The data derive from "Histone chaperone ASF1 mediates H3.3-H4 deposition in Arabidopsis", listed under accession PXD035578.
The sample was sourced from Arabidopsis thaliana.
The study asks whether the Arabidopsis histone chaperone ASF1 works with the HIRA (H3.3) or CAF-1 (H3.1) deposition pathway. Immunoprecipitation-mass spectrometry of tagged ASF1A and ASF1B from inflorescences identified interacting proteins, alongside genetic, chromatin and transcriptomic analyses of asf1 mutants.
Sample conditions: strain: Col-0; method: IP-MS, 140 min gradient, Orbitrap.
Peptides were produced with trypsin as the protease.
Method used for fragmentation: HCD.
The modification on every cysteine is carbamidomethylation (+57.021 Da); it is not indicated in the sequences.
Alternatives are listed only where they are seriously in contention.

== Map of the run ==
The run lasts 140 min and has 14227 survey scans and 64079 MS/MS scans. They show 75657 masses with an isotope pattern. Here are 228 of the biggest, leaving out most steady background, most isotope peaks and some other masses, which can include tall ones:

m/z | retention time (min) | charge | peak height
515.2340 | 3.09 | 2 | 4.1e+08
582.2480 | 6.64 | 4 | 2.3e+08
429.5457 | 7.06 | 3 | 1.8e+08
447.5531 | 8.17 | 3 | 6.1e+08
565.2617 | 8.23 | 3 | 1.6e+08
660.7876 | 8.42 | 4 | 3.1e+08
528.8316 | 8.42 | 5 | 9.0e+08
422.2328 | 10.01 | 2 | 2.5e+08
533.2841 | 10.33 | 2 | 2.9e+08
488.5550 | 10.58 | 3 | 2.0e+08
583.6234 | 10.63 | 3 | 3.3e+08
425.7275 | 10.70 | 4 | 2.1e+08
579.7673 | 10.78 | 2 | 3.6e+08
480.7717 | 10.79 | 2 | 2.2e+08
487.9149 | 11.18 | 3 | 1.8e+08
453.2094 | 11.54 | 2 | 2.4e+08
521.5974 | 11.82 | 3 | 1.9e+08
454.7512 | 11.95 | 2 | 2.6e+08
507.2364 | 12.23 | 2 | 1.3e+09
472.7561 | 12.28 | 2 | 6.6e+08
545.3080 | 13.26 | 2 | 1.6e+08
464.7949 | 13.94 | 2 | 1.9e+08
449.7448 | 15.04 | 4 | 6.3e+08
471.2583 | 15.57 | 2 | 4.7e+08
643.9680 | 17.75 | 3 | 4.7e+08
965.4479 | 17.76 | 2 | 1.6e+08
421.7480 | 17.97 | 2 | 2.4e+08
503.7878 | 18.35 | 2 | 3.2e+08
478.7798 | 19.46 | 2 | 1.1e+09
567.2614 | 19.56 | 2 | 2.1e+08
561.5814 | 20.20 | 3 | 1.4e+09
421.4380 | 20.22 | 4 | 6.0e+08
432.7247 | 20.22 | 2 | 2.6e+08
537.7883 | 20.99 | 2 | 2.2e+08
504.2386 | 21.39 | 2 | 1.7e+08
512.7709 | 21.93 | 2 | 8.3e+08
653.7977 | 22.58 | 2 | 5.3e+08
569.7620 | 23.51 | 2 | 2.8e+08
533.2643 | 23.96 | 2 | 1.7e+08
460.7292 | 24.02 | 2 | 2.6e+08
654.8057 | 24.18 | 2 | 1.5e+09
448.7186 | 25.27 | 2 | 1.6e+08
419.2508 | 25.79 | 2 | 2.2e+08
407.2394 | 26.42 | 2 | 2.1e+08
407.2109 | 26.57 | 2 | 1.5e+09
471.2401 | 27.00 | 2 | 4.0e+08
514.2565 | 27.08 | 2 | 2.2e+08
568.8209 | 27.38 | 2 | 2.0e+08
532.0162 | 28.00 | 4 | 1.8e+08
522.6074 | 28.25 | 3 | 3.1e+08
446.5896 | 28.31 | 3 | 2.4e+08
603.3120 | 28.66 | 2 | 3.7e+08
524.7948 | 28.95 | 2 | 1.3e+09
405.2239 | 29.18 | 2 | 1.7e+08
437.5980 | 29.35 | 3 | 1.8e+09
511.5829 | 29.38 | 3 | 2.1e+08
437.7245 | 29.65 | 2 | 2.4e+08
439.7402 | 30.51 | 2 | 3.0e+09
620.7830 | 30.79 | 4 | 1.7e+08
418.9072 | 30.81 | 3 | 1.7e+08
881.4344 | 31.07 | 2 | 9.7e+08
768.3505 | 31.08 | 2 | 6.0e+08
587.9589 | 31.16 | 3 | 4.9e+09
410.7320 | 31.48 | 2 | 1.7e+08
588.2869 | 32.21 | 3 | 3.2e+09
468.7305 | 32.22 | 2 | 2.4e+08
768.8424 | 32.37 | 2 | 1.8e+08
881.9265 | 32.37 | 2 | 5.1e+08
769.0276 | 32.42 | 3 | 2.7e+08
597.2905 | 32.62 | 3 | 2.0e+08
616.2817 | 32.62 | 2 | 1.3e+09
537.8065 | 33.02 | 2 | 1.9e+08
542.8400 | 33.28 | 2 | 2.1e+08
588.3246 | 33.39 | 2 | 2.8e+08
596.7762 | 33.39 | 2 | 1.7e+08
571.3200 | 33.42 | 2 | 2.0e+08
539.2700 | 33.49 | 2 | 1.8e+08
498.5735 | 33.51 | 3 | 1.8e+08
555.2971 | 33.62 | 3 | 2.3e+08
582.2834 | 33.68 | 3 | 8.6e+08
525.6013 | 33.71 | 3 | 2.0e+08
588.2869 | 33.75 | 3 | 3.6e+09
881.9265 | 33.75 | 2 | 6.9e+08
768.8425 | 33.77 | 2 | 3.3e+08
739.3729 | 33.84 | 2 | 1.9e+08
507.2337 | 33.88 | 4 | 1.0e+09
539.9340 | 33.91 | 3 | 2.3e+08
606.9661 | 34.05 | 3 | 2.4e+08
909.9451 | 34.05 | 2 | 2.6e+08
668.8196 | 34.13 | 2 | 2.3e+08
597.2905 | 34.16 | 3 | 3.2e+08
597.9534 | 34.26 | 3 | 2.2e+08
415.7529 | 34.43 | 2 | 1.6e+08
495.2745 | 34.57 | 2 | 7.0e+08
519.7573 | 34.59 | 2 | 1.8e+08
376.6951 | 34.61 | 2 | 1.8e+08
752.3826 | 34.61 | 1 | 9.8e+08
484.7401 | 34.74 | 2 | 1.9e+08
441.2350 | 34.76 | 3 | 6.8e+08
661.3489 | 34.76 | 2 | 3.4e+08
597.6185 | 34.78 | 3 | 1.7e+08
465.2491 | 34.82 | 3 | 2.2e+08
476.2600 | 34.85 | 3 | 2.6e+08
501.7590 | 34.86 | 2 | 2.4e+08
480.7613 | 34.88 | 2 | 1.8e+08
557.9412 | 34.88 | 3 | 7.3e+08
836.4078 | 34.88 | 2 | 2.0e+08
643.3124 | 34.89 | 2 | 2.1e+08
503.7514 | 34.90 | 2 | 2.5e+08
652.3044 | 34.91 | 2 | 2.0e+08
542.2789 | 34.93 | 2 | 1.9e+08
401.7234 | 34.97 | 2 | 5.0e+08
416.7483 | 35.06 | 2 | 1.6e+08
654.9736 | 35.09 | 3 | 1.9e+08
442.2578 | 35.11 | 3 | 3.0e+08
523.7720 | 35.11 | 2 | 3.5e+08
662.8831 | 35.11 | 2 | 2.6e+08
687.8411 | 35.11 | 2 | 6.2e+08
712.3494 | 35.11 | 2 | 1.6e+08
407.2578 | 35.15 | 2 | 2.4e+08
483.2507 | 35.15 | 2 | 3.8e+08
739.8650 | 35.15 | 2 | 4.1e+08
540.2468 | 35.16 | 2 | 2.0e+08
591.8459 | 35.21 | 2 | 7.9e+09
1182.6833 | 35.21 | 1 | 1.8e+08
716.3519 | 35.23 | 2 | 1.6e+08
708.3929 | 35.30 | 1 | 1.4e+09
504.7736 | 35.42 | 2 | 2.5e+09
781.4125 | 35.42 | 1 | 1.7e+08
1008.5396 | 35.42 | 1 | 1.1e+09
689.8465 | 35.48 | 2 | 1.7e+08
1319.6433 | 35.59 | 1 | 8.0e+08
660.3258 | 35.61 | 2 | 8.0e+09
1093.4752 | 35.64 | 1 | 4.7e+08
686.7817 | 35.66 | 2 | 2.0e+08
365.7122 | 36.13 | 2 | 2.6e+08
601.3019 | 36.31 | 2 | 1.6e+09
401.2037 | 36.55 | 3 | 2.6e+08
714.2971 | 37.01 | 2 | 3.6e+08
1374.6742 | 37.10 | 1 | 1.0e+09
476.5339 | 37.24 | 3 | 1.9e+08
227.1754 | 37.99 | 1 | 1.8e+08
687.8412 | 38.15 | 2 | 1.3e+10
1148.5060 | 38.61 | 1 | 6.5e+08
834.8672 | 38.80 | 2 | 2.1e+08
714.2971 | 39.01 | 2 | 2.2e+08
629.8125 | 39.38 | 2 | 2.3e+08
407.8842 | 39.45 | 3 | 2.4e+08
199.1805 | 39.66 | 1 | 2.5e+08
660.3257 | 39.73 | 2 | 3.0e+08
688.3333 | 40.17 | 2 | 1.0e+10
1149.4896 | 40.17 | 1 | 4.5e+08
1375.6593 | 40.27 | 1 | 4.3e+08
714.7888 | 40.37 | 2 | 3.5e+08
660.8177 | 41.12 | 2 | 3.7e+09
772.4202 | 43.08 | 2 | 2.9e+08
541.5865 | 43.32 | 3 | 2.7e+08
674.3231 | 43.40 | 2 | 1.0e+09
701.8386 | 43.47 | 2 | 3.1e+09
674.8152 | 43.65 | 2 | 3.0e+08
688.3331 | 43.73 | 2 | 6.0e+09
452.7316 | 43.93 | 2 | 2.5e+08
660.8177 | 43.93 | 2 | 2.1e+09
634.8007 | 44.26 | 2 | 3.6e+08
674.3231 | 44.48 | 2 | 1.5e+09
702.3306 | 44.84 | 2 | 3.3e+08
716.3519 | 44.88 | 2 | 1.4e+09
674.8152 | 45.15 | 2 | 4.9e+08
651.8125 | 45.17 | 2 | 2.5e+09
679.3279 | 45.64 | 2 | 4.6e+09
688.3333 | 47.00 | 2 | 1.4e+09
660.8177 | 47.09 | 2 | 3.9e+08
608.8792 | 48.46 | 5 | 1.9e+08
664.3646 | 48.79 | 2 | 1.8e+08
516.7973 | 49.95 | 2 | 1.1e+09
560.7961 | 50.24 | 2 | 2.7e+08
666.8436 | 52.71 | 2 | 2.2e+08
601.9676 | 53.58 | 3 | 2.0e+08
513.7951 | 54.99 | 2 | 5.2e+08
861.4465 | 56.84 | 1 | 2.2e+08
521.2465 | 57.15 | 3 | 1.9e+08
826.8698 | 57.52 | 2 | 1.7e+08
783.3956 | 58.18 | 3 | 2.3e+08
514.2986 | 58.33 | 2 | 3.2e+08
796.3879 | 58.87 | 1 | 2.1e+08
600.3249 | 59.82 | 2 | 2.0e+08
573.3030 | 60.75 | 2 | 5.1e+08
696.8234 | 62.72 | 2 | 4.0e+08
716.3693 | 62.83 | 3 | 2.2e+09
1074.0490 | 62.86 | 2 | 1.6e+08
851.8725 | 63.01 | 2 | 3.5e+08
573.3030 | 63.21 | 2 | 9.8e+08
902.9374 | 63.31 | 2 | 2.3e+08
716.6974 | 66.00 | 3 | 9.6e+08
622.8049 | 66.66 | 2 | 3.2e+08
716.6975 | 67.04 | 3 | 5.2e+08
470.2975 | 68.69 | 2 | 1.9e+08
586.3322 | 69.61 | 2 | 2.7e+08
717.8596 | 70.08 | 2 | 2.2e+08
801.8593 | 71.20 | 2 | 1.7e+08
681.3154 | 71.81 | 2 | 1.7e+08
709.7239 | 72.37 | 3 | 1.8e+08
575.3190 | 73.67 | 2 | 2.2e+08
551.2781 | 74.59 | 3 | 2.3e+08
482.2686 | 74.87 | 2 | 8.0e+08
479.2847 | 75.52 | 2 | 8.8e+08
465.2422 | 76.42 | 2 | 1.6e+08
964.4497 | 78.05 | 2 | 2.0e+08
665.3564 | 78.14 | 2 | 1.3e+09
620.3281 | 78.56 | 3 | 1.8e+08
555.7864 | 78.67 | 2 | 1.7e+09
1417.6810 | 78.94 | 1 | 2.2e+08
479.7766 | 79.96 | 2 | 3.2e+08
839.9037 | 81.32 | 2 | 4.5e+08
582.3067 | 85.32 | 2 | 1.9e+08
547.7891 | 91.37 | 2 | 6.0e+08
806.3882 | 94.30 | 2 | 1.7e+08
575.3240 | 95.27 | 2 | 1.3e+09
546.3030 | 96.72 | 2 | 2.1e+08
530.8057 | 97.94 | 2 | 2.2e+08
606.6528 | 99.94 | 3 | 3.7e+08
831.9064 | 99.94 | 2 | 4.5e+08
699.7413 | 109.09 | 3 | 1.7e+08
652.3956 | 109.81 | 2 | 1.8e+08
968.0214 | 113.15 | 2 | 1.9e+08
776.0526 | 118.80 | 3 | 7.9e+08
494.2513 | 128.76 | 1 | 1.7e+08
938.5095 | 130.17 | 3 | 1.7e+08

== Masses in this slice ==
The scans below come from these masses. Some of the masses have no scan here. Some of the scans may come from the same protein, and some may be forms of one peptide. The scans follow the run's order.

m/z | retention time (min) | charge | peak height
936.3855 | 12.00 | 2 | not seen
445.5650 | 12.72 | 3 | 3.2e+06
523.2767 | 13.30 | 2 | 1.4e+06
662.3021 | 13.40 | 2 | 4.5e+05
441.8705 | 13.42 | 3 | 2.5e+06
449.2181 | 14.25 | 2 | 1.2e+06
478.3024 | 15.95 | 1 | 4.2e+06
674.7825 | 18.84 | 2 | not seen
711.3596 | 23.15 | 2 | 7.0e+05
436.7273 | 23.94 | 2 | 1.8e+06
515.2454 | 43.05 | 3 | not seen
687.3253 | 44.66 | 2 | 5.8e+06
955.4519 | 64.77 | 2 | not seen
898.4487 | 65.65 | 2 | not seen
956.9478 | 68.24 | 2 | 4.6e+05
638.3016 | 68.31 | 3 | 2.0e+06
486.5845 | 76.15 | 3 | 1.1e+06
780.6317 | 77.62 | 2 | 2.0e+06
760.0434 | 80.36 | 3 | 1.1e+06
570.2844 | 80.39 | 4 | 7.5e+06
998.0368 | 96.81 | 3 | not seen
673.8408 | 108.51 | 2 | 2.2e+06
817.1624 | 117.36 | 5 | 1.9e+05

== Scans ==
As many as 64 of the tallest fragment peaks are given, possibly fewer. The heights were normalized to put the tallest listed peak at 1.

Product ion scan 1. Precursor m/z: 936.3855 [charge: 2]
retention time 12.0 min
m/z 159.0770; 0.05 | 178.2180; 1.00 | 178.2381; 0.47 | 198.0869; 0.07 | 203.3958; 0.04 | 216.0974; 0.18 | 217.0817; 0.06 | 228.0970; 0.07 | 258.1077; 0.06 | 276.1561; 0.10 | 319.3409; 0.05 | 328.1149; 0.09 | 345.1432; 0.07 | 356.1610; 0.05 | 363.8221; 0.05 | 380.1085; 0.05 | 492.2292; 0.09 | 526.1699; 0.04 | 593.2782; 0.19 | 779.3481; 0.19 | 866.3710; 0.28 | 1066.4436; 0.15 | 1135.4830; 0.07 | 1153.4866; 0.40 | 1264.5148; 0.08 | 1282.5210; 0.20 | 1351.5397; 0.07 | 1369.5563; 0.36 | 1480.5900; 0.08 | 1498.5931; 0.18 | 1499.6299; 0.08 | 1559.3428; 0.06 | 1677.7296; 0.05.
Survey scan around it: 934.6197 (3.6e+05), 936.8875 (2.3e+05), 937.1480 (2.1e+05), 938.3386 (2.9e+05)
Fragment matches:
ion	m/z
y2+ +EK	276.16
y4+ +SE	492.23
y5+ +T	593.28
y7+ +GE	779.35
y8+ +S	866.37
y10+ +EA	1066.44
y11+ +S	1153.49
y12+ +E	1282.52
y13+ +S	1369.56
y14+ +E	1498.59
b2+ +AS	159.08
y11-H2O+	1135.48
y12-H2O+	1264.51
y13-H2O+	1351.54
y14-H2O+	1480.59
b3-H2O+	228.10
b4-H2O+	356.16
int(SQ-H2O)	198.09
int(SQ)	216.10
int(ES)	217.08
int(QE)	258.11
Candidate sequences:
- ASSQESESEASGETSEEK - 99%
From: C2 domain-containing protein (Q9FJ58)

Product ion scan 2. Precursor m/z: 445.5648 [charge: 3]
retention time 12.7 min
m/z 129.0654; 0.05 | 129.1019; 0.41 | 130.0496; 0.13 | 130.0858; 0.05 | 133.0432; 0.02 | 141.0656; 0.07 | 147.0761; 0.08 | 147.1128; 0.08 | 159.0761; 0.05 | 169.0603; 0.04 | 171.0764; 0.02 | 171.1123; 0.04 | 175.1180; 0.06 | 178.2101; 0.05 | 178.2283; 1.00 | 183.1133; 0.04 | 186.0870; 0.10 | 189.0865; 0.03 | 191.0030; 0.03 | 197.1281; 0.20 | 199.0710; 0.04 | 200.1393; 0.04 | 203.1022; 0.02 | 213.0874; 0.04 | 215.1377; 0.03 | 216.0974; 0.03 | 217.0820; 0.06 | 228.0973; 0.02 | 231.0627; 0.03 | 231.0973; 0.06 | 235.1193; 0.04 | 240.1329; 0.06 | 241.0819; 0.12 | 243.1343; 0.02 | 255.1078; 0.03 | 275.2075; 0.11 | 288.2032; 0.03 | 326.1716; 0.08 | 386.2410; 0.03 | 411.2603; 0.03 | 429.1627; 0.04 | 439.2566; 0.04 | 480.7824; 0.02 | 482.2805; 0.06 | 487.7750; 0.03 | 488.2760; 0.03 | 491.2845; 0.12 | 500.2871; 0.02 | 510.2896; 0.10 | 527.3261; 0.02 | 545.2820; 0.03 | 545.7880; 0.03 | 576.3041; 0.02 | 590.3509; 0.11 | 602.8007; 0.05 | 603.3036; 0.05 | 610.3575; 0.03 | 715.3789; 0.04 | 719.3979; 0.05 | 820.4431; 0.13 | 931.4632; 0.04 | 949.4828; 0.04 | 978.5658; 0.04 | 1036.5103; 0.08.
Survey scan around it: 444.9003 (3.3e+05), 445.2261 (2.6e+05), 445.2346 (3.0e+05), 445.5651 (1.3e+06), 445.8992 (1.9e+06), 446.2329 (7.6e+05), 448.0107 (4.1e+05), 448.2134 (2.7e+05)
Fragment matches:
ion	m/z
y1+ +K	147.11
y2+ +K	275.21
y4+ +SE	491.28
y5+ +V	590.35
y6+ +E	719.40
y7+ +T	820.44
y8+ +E	949.48
y9+ +S	1036.51
b2+ +IG	171.11
y1-H2O+	129.10
y1-NH3+	130.09
y3-H2O+	386.24
y8-H2O+	931.46
y10-H2O++	545.28
a3+	200.14
int(GGA)	186.09
int(GAS)	216.10
y10-H2O++ isotope	545.79
Candidate sequences:
- IGGASETEVSEKK - 99%
From: Chaperonin CPN60-like 1, mitochondrial (At2g33210, Q8L7B5)

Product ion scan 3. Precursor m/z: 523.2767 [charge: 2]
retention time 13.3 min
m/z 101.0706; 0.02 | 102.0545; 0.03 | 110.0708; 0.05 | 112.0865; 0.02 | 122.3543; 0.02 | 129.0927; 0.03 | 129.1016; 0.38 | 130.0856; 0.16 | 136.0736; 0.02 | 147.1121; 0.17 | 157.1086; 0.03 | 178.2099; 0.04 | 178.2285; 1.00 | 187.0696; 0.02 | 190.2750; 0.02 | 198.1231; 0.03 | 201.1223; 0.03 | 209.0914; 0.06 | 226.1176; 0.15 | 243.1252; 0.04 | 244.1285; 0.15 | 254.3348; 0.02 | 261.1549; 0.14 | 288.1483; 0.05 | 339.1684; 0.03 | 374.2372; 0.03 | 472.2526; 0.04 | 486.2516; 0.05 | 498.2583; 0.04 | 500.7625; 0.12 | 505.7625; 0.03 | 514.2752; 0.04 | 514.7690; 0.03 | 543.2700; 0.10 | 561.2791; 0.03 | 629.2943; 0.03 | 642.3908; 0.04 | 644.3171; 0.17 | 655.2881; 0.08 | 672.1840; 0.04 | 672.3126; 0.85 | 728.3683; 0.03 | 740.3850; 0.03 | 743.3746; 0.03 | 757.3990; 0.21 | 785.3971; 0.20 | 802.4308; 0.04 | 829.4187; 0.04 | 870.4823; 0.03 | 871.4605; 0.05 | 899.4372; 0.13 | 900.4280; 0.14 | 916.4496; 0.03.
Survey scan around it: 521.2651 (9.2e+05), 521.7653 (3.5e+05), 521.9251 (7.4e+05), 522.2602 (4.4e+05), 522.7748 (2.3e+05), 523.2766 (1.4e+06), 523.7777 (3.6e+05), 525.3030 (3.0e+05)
Fragment matches:
ion	m/z
y1+ +K	147.11
y2+ +N	261.15
y3+ +I	374.24
b2+ +RM	288.15
b4+ +PT	486.25
b5+ +G	543.27
b6+ +E	672.31
b7+ +I	785.40
b8+ +N	899.44
y1-H2O+	129.10
y1-NH3+	130.09
y2-NH3+	244.13
y6-NH3+	644.32
y7-H2O+	740.39
b6-NH3+	655.29
a7+	757.40
p-H2O++	514.28
int(GE)	187.07
int(PTGEI)	498.26
immonium E	102.05
immonium R-NH3	112.09
Candidate sequences:
- RMPTGEINK - 99%
From: ATPase family AAA domain-containing protein At1g05910 (At1g05910, F4IAE9)

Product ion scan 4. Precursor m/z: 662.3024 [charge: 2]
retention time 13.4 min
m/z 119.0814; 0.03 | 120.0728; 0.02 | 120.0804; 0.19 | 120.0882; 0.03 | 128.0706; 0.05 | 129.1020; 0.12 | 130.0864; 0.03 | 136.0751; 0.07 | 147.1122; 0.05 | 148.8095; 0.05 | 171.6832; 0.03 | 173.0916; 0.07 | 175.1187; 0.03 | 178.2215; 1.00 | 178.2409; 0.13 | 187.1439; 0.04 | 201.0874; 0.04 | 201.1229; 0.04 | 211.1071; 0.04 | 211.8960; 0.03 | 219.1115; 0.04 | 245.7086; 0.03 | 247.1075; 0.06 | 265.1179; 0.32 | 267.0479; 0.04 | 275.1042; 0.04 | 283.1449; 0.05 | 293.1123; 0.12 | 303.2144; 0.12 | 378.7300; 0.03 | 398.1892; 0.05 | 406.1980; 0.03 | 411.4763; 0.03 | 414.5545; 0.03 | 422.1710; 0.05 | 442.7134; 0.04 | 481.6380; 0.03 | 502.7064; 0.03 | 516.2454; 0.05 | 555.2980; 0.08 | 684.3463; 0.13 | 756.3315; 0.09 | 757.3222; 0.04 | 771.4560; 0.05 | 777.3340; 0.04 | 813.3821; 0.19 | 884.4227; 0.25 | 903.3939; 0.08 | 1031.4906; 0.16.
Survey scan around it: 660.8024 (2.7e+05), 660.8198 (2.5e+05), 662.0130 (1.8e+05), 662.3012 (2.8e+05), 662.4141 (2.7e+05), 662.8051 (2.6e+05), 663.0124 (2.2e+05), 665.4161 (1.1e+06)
Fragment matches:
ion	m/z
y1+ +K	147.11
y2+ +R	303.21
y4+ +HD	555.30
y5+ +E	684.35
y6+ +E	813.38
y7+ +A	884.42
y7++	442.71
y8+ +F	1031.49
y8++	516.25
b2+ +EY	293.11
y1-H2O+	129.10
y1-NH3+	130.09
y6-H2O++	398.19
b2-H2O+	275.10
b3-H2O+	422.17
a2+	265.12
int(AE-CO)	173.09
int(AE)	201.09
int(FA)	219.11
immonium F	120.08
immonium Y	136.08
Candidate sequences:
- EYFAEEHDRK - 99%
From: Zinc finger CCCH domain-containing protein 4 (At1g07360, Q9LNV5)

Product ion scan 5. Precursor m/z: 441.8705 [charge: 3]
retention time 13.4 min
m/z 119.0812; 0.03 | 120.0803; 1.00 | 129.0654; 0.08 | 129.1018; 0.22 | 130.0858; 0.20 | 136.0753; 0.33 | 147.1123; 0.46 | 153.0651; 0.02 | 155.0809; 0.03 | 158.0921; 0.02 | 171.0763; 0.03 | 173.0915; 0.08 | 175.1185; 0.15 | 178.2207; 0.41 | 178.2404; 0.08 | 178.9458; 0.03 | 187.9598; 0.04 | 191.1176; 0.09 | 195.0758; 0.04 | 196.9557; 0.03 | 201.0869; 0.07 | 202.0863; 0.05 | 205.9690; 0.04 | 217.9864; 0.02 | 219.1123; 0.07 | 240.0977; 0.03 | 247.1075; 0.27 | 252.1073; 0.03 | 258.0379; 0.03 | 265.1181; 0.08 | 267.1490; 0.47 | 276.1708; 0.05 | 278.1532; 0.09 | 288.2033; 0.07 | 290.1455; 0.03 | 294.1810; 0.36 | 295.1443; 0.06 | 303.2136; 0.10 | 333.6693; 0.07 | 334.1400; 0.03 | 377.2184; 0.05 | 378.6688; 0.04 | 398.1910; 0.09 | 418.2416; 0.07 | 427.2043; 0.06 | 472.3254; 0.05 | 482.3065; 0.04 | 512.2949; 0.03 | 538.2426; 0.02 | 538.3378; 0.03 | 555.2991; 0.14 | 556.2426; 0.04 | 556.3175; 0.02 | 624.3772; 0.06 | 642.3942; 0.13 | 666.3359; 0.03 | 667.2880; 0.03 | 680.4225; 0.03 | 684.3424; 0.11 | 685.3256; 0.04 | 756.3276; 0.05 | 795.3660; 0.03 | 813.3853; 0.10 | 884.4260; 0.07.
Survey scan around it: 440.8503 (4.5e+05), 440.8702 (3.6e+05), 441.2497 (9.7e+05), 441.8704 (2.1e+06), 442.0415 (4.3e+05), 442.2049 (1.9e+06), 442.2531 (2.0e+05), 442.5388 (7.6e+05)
Same neutral mass as scan 4, at another charge and at about the same time. Recurring here: that scan's y1+, y2+, y4+, y5+, y6+ and y7+.
Fragment matches:
ion	m/z
y1+ +K	147.11
y2+ +R	303.21
y3+ +D	418.24
y4+ +H	555.30
y4++	278.15
y5+ +E	684.34
y6+ +E	813.39
y7+ +A	884.43
y1-H2O+	129.10
y1-NH3+	130.09
y5-H2O+	666.34
y5-H2O++	333.67
y6-H2O++	398.19
a2+	265.12
int(AE-CO)	173.09
int(FA-CO)	191.12
int(AE)	201.09
int(FA)	219.11
immonium F	120.08
immonium Y	136.08
Candidate sequences:
- EYFAEEHDRK - 99%
From: Zinc finger CCCH domain-containing protein 4 (At1g07360, Q9LNV5)

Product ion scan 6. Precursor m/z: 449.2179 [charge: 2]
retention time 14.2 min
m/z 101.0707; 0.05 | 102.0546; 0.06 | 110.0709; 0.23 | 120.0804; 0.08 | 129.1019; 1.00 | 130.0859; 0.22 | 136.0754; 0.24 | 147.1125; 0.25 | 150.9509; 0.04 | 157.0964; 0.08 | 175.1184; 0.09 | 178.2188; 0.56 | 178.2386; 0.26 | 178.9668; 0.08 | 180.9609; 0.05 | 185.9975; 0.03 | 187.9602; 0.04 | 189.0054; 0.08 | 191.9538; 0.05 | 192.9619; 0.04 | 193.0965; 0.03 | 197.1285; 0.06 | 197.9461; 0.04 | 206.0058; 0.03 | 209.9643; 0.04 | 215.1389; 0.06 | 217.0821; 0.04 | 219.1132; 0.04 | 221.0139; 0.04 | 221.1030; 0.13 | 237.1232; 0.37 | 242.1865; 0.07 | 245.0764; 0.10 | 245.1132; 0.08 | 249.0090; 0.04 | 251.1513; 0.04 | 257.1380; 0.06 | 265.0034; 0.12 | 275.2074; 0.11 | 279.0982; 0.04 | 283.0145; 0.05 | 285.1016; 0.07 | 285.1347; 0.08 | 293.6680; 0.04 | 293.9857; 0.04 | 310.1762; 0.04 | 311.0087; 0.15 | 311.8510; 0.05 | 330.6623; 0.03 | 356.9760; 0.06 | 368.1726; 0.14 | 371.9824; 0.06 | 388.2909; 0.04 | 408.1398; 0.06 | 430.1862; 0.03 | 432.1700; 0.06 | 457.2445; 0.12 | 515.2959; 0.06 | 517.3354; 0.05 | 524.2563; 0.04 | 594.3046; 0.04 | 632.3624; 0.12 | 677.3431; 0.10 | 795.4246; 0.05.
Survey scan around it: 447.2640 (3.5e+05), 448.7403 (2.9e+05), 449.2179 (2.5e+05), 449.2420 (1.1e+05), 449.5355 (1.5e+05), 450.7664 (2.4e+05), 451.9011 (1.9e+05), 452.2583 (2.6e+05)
Fragment matches:
ion	m/z
y1+ +K	147.11
y2+ +Y	310.18
y3+ +F	457.24
y4+ +H	594.30
b2+ +GV	157.10
b4++ +M[+15.9949]H	221.10
y1-NH3+	130.09
y5-CH4SO+	677.34
a2+	129.10
int(M[+15.9949]HF)	432.17
immonium H	110.07
immonium F	120.08
immonium Y	136.08
Candidate sequences:
- GVM[+15.9949]HFYK - 99%
From: Cysteine desulfurase, mitochondrial (NIFS1, O49543)

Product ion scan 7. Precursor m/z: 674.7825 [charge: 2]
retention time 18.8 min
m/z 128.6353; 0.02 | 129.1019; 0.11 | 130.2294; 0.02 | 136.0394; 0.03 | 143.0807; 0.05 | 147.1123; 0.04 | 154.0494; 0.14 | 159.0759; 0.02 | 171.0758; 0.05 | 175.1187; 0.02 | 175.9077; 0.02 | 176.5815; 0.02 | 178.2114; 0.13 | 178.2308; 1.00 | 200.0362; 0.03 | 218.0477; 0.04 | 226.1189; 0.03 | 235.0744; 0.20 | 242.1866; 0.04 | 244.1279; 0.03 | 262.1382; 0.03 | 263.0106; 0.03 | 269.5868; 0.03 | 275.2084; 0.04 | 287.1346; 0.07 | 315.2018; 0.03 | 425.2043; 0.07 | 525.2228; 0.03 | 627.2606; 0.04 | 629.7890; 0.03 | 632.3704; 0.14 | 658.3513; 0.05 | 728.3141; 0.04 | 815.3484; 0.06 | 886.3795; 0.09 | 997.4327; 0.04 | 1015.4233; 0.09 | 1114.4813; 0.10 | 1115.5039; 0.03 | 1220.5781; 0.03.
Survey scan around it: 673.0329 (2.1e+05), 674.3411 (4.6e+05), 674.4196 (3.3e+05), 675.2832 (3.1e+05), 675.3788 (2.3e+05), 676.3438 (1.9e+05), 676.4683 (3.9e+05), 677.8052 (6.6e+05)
Fragment matches:
ion	m/z
y1+ +K	147.11
y2+ +D	262.14
y3+ +Y	425.20
y5+ +SD	627.26
y6+ +T	728.31
y7+ +S	815.35
y8+ +A	886.38
y9+ +E	1015.42
y10+ +V	1114.48
b2+ +SM[+15.9949]	235.07
y1-H2O+	129.10
y2-H2O+	244.13
b2-CH4SO+	171.08
Candidate sequences:
- SM[+15.9949]VEASTSDYDK - 99%
From: Chaperonin CPN60-like 1, mitochondrial (At2g33210, Q8L7B5)

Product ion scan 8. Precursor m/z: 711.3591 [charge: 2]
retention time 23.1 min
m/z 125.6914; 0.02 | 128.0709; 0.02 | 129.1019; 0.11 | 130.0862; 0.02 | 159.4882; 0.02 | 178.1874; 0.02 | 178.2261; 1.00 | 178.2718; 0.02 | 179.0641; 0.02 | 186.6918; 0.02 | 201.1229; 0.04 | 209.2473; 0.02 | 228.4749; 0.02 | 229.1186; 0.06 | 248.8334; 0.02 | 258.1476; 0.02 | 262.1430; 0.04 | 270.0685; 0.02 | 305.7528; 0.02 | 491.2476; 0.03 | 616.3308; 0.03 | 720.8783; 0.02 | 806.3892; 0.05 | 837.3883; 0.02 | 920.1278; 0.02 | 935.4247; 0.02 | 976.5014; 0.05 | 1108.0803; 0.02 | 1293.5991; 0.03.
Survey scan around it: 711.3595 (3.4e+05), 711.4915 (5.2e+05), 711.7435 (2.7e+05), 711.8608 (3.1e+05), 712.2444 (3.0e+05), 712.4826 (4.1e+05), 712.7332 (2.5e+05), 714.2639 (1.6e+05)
Fragment matches:
ion	m/z
y2+ +DK	262.14
y5+ +SAA	491.25
y8+ +SID	806.39
y10+ +AV	976.50
y13+ +TTD	1293.60
b6+	616.33
y1-H2O+	129.10
y1-NH3+	130.09
Candidate sequences:
- KTTDAVSIDSAADK - 90%
From: ATPase family AAA domain-containing protein At1g05910 (At1g05910, F4IAE9)

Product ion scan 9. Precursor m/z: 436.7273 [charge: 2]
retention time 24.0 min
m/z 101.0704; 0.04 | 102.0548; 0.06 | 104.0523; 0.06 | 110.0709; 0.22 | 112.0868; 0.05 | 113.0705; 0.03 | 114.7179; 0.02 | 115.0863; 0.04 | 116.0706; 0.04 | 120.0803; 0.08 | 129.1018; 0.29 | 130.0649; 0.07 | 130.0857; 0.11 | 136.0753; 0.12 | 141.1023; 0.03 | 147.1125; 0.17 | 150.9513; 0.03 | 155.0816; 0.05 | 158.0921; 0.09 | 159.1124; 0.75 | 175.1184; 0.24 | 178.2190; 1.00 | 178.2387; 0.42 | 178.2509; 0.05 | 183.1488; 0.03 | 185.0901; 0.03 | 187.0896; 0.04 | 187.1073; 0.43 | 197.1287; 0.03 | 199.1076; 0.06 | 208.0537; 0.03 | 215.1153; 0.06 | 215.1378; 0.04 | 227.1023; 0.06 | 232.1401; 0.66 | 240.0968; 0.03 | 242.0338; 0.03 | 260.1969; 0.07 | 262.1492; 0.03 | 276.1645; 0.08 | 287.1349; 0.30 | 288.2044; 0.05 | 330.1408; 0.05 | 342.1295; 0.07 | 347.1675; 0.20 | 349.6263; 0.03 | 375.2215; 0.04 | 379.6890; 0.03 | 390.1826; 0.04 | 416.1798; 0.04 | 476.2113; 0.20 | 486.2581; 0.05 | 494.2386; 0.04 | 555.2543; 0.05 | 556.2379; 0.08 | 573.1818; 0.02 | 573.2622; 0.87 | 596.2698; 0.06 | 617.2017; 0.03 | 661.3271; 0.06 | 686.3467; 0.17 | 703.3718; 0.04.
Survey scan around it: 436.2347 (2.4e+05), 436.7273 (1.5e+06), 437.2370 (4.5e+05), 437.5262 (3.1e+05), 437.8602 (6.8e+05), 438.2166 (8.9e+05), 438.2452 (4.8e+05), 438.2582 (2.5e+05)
Fragment matches:
ion	m/z
y1+ +R	175.12
y2+ +G	232.14
y3+ +D	347.17
y4+ +E	476.21
y5+ +P	573.26
y5++	287.13
y6+ +I	686.35
b2+ +SV	187.11
y1-NH3+	158.09
y2-NH3+	215.12
y3-NH3+	330.14
y5-H2O+	555.25
y5-NH3+	556.24
a2+	159.11
int(PE-CO)	199.11
int(PE)	227.10
int(PED)	342.13
immonium E	102.05
immonium R-NH3	112.09
Candidate sequences:
- SVIPEDGR - 99%
From: Protein PLASTID TRANSCRIPTIONALLY ACTIVE 16, chloroplastic (PTAC16, Q9STF2)

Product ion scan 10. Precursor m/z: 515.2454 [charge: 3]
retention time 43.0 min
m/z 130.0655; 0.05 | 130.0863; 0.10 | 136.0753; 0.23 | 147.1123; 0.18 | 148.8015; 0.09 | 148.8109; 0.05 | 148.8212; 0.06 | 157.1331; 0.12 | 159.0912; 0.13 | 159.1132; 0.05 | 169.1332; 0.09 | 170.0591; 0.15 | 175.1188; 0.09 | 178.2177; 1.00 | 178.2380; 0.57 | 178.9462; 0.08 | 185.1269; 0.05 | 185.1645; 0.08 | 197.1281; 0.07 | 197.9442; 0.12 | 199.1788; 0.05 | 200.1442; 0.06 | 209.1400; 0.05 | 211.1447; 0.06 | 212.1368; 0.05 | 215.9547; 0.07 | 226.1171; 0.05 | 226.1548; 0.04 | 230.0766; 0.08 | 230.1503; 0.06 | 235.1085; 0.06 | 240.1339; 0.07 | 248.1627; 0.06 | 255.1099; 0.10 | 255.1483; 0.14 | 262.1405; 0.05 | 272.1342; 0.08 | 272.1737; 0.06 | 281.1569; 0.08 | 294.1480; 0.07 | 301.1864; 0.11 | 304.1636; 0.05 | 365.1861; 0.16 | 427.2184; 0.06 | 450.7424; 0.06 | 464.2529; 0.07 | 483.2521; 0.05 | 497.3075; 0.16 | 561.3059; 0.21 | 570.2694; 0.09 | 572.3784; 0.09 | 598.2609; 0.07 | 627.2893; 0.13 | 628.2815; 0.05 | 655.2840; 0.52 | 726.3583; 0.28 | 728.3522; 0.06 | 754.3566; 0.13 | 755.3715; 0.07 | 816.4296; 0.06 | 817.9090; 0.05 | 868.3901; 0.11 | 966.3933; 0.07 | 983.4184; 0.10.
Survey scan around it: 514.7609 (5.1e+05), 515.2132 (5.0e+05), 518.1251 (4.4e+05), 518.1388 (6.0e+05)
Fragment matches:
ion	m/z
y1+ +K	147.11
y2+ +M[+15.9949]	294.15
y3+ +A	365.19
y4+ +V	464.25
y5+ +P	561.31
y5++	281.16
b2+ +DR	272.13
b4+ +YY	598.26
b5+ +G	655.28
b6+ +V	754.36
b7+ +N	868.39
b8+ +D	983.42
y1-NH3+	130.09
y2-CH4SO+	230.15
y3-CH4SO+	301.19
y5-CH4SO+	497.31
y11-NH3++	628.28
b2-NH3+	255.11
b8-NH3+	966.39
a4+	570.27
a5+	627.29
a6+	726.36
immonium Y	136.08
Candidate sequences:
- DRYYGVNDPVAM[+15.9949]K - 99%
From: Zinc finger CCCH domain-containing protein 4 (At1g07360, Q9LNV5)

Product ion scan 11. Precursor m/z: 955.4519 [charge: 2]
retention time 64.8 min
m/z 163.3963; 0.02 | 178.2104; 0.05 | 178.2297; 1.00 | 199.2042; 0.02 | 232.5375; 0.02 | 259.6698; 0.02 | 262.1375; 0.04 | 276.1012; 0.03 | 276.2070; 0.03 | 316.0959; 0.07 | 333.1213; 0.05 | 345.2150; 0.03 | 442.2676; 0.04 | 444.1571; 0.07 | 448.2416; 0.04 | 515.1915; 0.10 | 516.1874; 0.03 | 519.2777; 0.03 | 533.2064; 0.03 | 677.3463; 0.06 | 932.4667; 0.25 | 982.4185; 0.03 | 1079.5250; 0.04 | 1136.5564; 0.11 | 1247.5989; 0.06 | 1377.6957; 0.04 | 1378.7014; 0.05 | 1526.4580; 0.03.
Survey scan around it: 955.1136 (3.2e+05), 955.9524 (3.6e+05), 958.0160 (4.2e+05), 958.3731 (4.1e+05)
Fragment matches:
ion	m/z
y2+ +DK	262.14
y4+ +SV	448.24
y5+ +A	519.28
y7+ +SA	677.35
y10+ +PSA	932.47
y11+ +F	1079.53
y12+ +G	1136.56
y14+ +LQ	1377.70
b5+	533.21
y13-NH3+	1247.60
b3-H2O+	316.10
b4-H2O+	444.16
b5-H2O+	515.19
int(GM[+15.9949]Q)	333.12
y14+ isotope	1378.70
Candidate sequences:
- EGM[+15.9949]QALQGFPSASAASVDK - 90%
From: Importin subunit alpha-1 (IMPA1, Q96321)

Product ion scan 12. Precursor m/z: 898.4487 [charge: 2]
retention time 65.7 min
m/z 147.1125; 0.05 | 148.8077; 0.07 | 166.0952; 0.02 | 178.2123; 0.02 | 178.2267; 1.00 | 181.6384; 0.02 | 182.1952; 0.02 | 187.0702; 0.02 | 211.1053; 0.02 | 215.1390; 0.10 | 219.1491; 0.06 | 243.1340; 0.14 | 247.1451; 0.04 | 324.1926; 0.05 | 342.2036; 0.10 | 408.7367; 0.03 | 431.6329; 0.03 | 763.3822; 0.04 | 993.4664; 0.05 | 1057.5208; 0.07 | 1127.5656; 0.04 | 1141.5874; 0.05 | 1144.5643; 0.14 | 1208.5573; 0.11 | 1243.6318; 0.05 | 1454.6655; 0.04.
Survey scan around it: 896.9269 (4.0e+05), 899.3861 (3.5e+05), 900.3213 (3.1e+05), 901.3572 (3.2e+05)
Fragment matches:
ion	m/z
y1+ +K	147.11
y7+	763.38
y9+ +TE	993.47
y12+ +SGA	1208.56
b2+ +EI	243.13
b3+ +V	342.20
y11-CH4SO+	1057.52
y12-CH4SO+	1144.56
y13-CH4SO+	1243.63
b3-H2O+	324.19
a2+	215.14
Candidate sequences:
- EIVFVSGATEANNM[+15.9949]AVK - 90%
From: Cysteine desulfurase, mitochondrial (NIFS1, O49543)

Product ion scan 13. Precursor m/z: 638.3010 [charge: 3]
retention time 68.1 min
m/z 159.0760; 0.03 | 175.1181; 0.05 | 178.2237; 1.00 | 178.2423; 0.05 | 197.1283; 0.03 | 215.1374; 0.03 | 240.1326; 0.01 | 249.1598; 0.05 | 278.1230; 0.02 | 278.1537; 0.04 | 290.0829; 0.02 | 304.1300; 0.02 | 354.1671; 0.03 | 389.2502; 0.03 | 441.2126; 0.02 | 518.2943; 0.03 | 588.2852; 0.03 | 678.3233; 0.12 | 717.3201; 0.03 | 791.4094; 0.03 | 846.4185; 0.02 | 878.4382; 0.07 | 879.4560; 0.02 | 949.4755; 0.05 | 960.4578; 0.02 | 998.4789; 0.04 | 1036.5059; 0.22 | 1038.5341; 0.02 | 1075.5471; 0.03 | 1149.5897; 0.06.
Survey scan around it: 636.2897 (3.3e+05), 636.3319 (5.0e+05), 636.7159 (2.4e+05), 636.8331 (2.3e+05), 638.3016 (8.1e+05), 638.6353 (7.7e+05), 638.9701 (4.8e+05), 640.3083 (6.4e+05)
Fragment matches:
ion	m/z
y1+ +R	175.12
y3+ +LT	389.25
y4+ +E	518.29
y5+ +C	678.32
y6+ +I	791.41
y7+ +S	878.44
y8+ +A	949.48
y9+ +S	1036.51
y10+ +I	1149.59
b2+ +TG	159.08
b3-H2O+	304.13
Candidate sequences:
- TGYM[+15.9949]TGHISASICELTR - 99%
From: Leucine-rich repeat (LRR) family protein (At3g20820, Q9LT39)

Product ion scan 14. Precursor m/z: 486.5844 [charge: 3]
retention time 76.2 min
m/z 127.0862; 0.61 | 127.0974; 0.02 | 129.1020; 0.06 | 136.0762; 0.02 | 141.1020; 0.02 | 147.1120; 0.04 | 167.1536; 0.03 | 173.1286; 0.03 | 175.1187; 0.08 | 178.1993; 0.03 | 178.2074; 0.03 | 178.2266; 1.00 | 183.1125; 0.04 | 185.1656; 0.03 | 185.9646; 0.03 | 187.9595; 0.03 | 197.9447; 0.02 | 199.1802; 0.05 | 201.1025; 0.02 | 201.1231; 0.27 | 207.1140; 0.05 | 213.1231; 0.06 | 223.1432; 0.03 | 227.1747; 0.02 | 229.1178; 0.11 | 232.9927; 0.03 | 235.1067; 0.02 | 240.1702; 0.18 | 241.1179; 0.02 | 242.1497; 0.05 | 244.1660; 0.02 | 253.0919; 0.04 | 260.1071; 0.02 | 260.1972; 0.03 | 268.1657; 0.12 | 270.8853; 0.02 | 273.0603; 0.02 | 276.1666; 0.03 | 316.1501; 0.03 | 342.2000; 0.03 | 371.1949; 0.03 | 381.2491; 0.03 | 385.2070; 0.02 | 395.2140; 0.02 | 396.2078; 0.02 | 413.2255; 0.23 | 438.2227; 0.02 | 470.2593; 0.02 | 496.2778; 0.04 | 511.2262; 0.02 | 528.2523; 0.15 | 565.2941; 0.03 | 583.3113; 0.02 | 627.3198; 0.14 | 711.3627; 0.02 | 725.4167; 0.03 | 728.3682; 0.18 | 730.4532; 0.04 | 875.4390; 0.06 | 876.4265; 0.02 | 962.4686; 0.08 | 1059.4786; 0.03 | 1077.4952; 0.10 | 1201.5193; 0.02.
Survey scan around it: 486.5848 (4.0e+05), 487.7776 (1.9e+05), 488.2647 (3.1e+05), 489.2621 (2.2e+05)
Fragment matches: no assignments
Candidate sequences: not identified

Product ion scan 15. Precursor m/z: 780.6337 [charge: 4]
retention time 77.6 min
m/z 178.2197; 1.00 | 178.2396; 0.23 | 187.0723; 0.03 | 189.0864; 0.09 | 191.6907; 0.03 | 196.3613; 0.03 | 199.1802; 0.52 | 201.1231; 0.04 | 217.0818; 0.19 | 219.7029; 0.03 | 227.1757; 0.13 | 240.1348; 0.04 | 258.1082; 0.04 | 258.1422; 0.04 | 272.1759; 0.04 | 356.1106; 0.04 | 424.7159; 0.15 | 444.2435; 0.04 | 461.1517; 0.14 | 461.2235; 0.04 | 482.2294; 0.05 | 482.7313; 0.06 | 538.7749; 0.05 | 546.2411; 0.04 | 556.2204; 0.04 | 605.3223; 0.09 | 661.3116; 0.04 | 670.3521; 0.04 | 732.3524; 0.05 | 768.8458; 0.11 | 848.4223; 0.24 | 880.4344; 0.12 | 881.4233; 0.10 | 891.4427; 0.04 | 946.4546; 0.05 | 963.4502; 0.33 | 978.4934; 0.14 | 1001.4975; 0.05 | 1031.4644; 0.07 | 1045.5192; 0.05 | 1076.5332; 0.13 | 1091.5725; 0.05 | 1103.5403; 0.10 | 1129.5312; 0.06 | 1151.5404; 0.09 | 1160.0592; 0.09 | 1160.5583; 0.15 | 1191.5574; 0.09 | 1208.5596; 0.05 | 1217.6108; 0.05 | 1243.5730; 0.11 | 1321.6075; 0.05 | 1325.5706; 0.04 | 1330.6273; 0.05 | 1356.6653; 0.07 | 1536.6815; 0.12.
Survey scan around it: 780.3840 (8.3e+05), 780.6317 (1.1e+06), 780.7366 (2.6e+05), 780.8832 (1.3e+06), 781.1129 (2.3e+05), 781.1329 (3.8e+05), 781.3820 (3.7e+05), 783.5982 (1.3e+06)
Fragment matches: no assignments
Candidate sequences: unidentified

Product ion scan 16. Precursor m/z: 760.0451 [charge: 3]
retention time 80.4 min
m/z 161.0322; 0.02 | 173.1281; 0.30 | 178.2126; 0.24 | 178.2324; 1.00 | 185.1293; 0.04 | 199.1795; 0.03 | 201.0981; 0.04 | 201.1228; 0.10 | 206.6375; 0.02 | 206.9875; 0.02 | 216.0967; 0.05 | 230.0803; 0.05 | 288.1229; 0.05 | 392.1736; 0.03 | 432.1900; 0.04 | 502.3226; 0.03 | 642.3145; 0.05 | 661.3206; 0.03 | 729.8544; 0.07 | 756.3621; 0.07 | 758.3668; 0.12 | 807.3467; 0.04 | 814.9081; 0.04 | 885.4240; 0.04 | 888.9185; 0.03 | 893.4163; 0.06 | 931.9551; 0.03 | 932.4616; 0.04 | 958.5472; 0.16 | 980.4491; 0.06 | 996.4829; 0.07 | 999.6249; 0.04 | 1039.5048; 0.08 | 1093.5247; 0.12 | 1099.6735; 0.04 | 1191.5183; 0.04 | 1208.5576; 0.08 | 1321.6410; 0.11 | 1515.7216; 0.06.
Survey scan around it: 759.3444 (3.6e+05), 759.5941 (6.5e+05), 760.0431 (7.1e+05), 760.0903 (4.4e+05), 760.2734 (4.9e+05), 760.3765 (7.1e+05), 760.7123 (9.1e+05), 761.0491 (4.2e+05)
Fragment matches:
ion	m/z
y3+ +CGR	392.17
y5+ +HL	642.31
y6+ +N	756.36
y7+ +H	893.42
y8+ +S	980.45
y9+ +L	1093.52
y10+ +D	1208.56
y11+ +L	1321.64
y11++	661.32
y12++ +H	729.85
y13+ +G	1515.72
y13++	758.37
y14++ +I	814.91
y16++ +SF	931.96
y19++ +SGA	1039.50
b2+ +SI	201.12
a2+	173.13
int(SGA)	216.10
y16++ isotope	932.46
Candidate sequences:
- SISGASFIGHLDLSHNHLCGR - 99%
From: Leucine-rich repeat (LRR) family protein (At3g20820, Q9LT39)

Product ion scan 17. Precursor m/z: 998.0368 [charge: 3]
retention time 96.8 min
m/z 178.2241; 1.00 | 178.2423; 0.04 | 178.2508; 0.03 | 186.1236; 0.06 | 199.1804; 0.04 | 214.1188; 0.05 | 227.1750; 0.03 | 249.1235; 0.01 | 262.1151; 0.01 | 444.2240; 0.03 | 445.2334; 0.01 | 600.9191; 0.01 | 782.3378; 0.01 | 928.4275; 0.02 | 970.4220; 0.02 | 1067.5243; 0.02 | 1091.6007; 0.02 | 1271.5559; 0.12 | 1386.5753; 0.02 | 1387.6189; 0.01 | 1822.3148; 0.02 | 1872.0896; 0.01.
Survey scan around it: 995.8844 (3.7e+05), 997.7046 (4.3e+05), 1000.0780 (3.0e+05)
Fragment matches: no assignments
Candidate sequences: unidentified

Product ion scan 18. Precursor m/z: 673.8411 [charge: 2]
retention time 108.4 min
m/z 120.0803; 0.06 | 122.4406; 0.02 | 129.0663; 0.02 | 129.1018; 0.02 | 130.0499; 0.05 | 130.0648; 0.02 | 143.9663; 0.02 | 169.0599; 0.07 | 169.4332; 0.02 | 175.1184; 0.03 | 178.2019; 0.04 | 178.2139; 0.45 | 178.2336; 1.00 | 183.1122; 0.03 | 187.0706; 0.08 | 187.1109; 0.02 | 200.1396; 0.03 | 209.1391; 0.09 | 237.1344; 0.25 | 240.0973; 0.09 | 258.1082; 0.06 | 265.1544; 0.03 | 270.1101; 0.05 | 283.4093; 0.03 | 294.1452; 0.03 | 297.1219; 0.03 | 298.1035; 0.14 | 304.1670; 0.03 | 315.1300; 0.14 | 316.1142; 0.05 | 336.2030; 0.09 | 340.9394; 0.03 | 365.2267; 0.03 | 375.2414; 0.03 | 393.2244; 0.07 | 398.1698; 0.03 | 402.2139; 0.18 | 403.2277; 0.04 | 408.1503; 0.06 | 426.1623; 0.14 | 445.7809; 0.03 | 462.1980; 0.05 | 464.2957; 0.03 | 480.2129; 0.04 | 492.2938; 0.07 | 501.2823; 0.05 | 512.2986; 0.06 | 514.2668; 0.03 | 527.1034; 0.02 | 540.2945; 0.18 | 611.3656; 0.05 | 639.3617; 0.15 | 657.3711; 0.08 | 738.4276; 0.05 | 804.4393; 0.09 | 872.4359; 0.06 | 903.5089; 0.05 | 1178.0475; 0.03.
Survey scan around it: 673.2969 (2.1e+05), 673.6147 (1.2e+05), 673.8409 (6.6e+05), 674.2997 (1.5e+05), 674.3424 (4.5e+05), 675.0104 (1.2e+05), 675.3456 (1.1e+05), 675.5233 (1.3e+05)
Fragment matches:
ion	m/z
y2+ +VF	265.15
y3+ +H	402.21
y4+ +V	501.28
y6+ +GV	657.37
y7+ +F	804.44
y8+ +V	903.51
b2+ +EG	187.07
b3+ +E	316.11
b2-H2O+	169.06
b3-H2O+	298.10
b4-H2O+	426.16
int(GEQ-H2O)	297.12
int(VFG)	304.17
int(GEQ)	315.13
int(VVH)	336.20
int(GVVH)	393.22
immonium F	120.08
Candidate sequences:
- EGEQVFGVVHVF - 99%
From: Small ribosomal subunit protein uS11x (RPS14C, P42036)

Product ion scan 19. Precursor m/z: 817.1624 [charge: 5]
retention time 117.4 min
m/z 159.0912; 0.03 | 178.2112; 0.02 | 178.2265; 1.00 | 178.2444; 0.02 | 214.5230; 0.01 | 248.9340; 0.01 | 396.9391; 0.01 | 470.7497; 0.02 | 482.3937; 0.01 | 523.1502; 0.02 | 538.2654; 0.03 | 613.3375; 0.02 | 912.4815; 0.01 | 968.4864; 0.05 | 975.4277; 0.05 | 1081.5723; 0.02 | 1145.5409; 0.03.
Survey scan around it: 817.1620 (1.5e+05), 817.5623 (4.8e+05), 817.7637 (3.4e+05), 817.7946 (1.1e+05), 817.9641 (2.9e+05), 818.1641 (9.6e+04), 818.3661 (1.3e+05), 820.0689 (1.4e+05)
Fragment matches:
ion	m/z
y5+	613.34
y8+ +SCD	975.43
y10+ +GI	1145.54
b5+	538.27
b9+	968.49
b10+ +I	1081.57
immonium W	159.09
Candidate sequences:
- SALHEPYLGIFNSWTGQDCCHNWYGISCDSLTHR - 60%
From: Leucine-rich repeat (LRR) family protein (At3g20820, Q9LT39), if the peptide is right

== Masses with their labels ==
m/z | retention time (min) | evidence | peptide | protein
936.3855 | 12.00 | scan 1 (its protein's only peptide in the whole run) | ASSQESESEASGETSEEK | C2 domain-containing protein (Q9FJ58) (rests on one peptide)
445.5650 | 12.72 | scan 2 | IGGASETEVSEKK | At2g33210
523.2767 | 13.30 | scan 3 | RMPTGEINK | At1g05910
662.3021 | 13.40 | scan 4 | EYFAEEHDRK | At1g07360
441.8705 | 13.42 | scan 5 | EYFAEEHDRK | At1g07360
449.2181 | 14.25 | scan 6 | GVM[+15.9949]HFYK | NIFS1
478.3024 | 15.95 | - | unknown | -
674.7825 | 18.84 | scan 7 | SM[+15.9949]VEASTSDYDK | At2g33210
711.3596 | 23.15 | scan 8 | KTTDAVSIDSAADK | At1g05910
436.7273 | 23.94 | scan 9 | SVIPEDGR | PTAC16
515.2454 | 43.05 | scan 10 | DRYYGVNDPVAM[+15.9949]K | At1g07360
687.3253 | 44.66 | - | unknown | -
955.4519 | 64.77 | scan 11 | EGM[+15.9949]QALQGFPSASAASVDK | IMPA1
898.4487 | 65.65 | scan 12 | EIVFVSGATEANNM[+15.9949]AVK | NIFS1
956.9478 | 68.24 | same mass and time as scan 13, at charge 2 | TGYM[+15.9949]TGHISASICELTR | Leucine-rich repeat (LRR) family protein (Q9LT39)
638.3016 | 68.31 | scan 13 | TGYM[+15.9949]TGHISASICELTR | Leucine-rich repeat (LRR) family protein (Q9LT39)
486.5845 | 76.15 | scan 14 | unknown | -
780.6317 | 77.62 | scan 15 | unknown | -
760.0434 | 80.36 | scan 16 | SISGASFIGHLDLSHNHLCGR | Leucine-rich repeat (LRR) family protein (Q9LT39)
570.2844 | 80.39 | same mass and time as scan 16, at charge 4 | SISGASFIGHLDLSHNHLCGR | Leucine-rich repeat (LRR) family protein (Q9LT39)
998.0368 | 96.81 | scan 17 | unknown | -
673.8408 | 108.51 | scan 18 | EGEQVFGVVHVF | RPS14C
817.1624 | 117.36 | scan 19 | SALHEPYLGIFNSWTGQDCCHNWYGISCDSLTHR (uncertain) | Leucine-rich repeat (LRR) family protein (Q9LT39), if the peptide is right

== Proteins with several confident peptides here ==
- Scans 2 and 7: 2 peptides of Chaperonin CPN60-like 1, mitochondrial (At2g33210, Q8L7B5). These scans cover residues 382-393 and 412-424 of its 585 residues.
- Scans 3 and 8: 2 peptides of ATPase family AAA domain-containing protein At1g05910 (At1g05910, F4IAE9). These scans cover residues 242-250 and 1068-1081 of its 1210 residues.
- Scans 4, 5 and 10: 2 peptides of Zinc finger CCCH domain-containing protein 4 (At1g07360, Q9LNV5). These scans cover residues 116-125 and 196-208 of its 481 residues.
- Scans 6 and 12: 2 peptides of Cysteine desulfurase, mitochondrial (NIFS1, O49543). These scans cover residues 116-139 of its 453 residues.
- Scans 13 and 16: 2 peptides of Leucine-rich repeat (LRR) family protein (At3g20820, Q9LT39). These scans cover residues 87-103 and 313-333 of its 365 residues. Scan 19 may belong here too.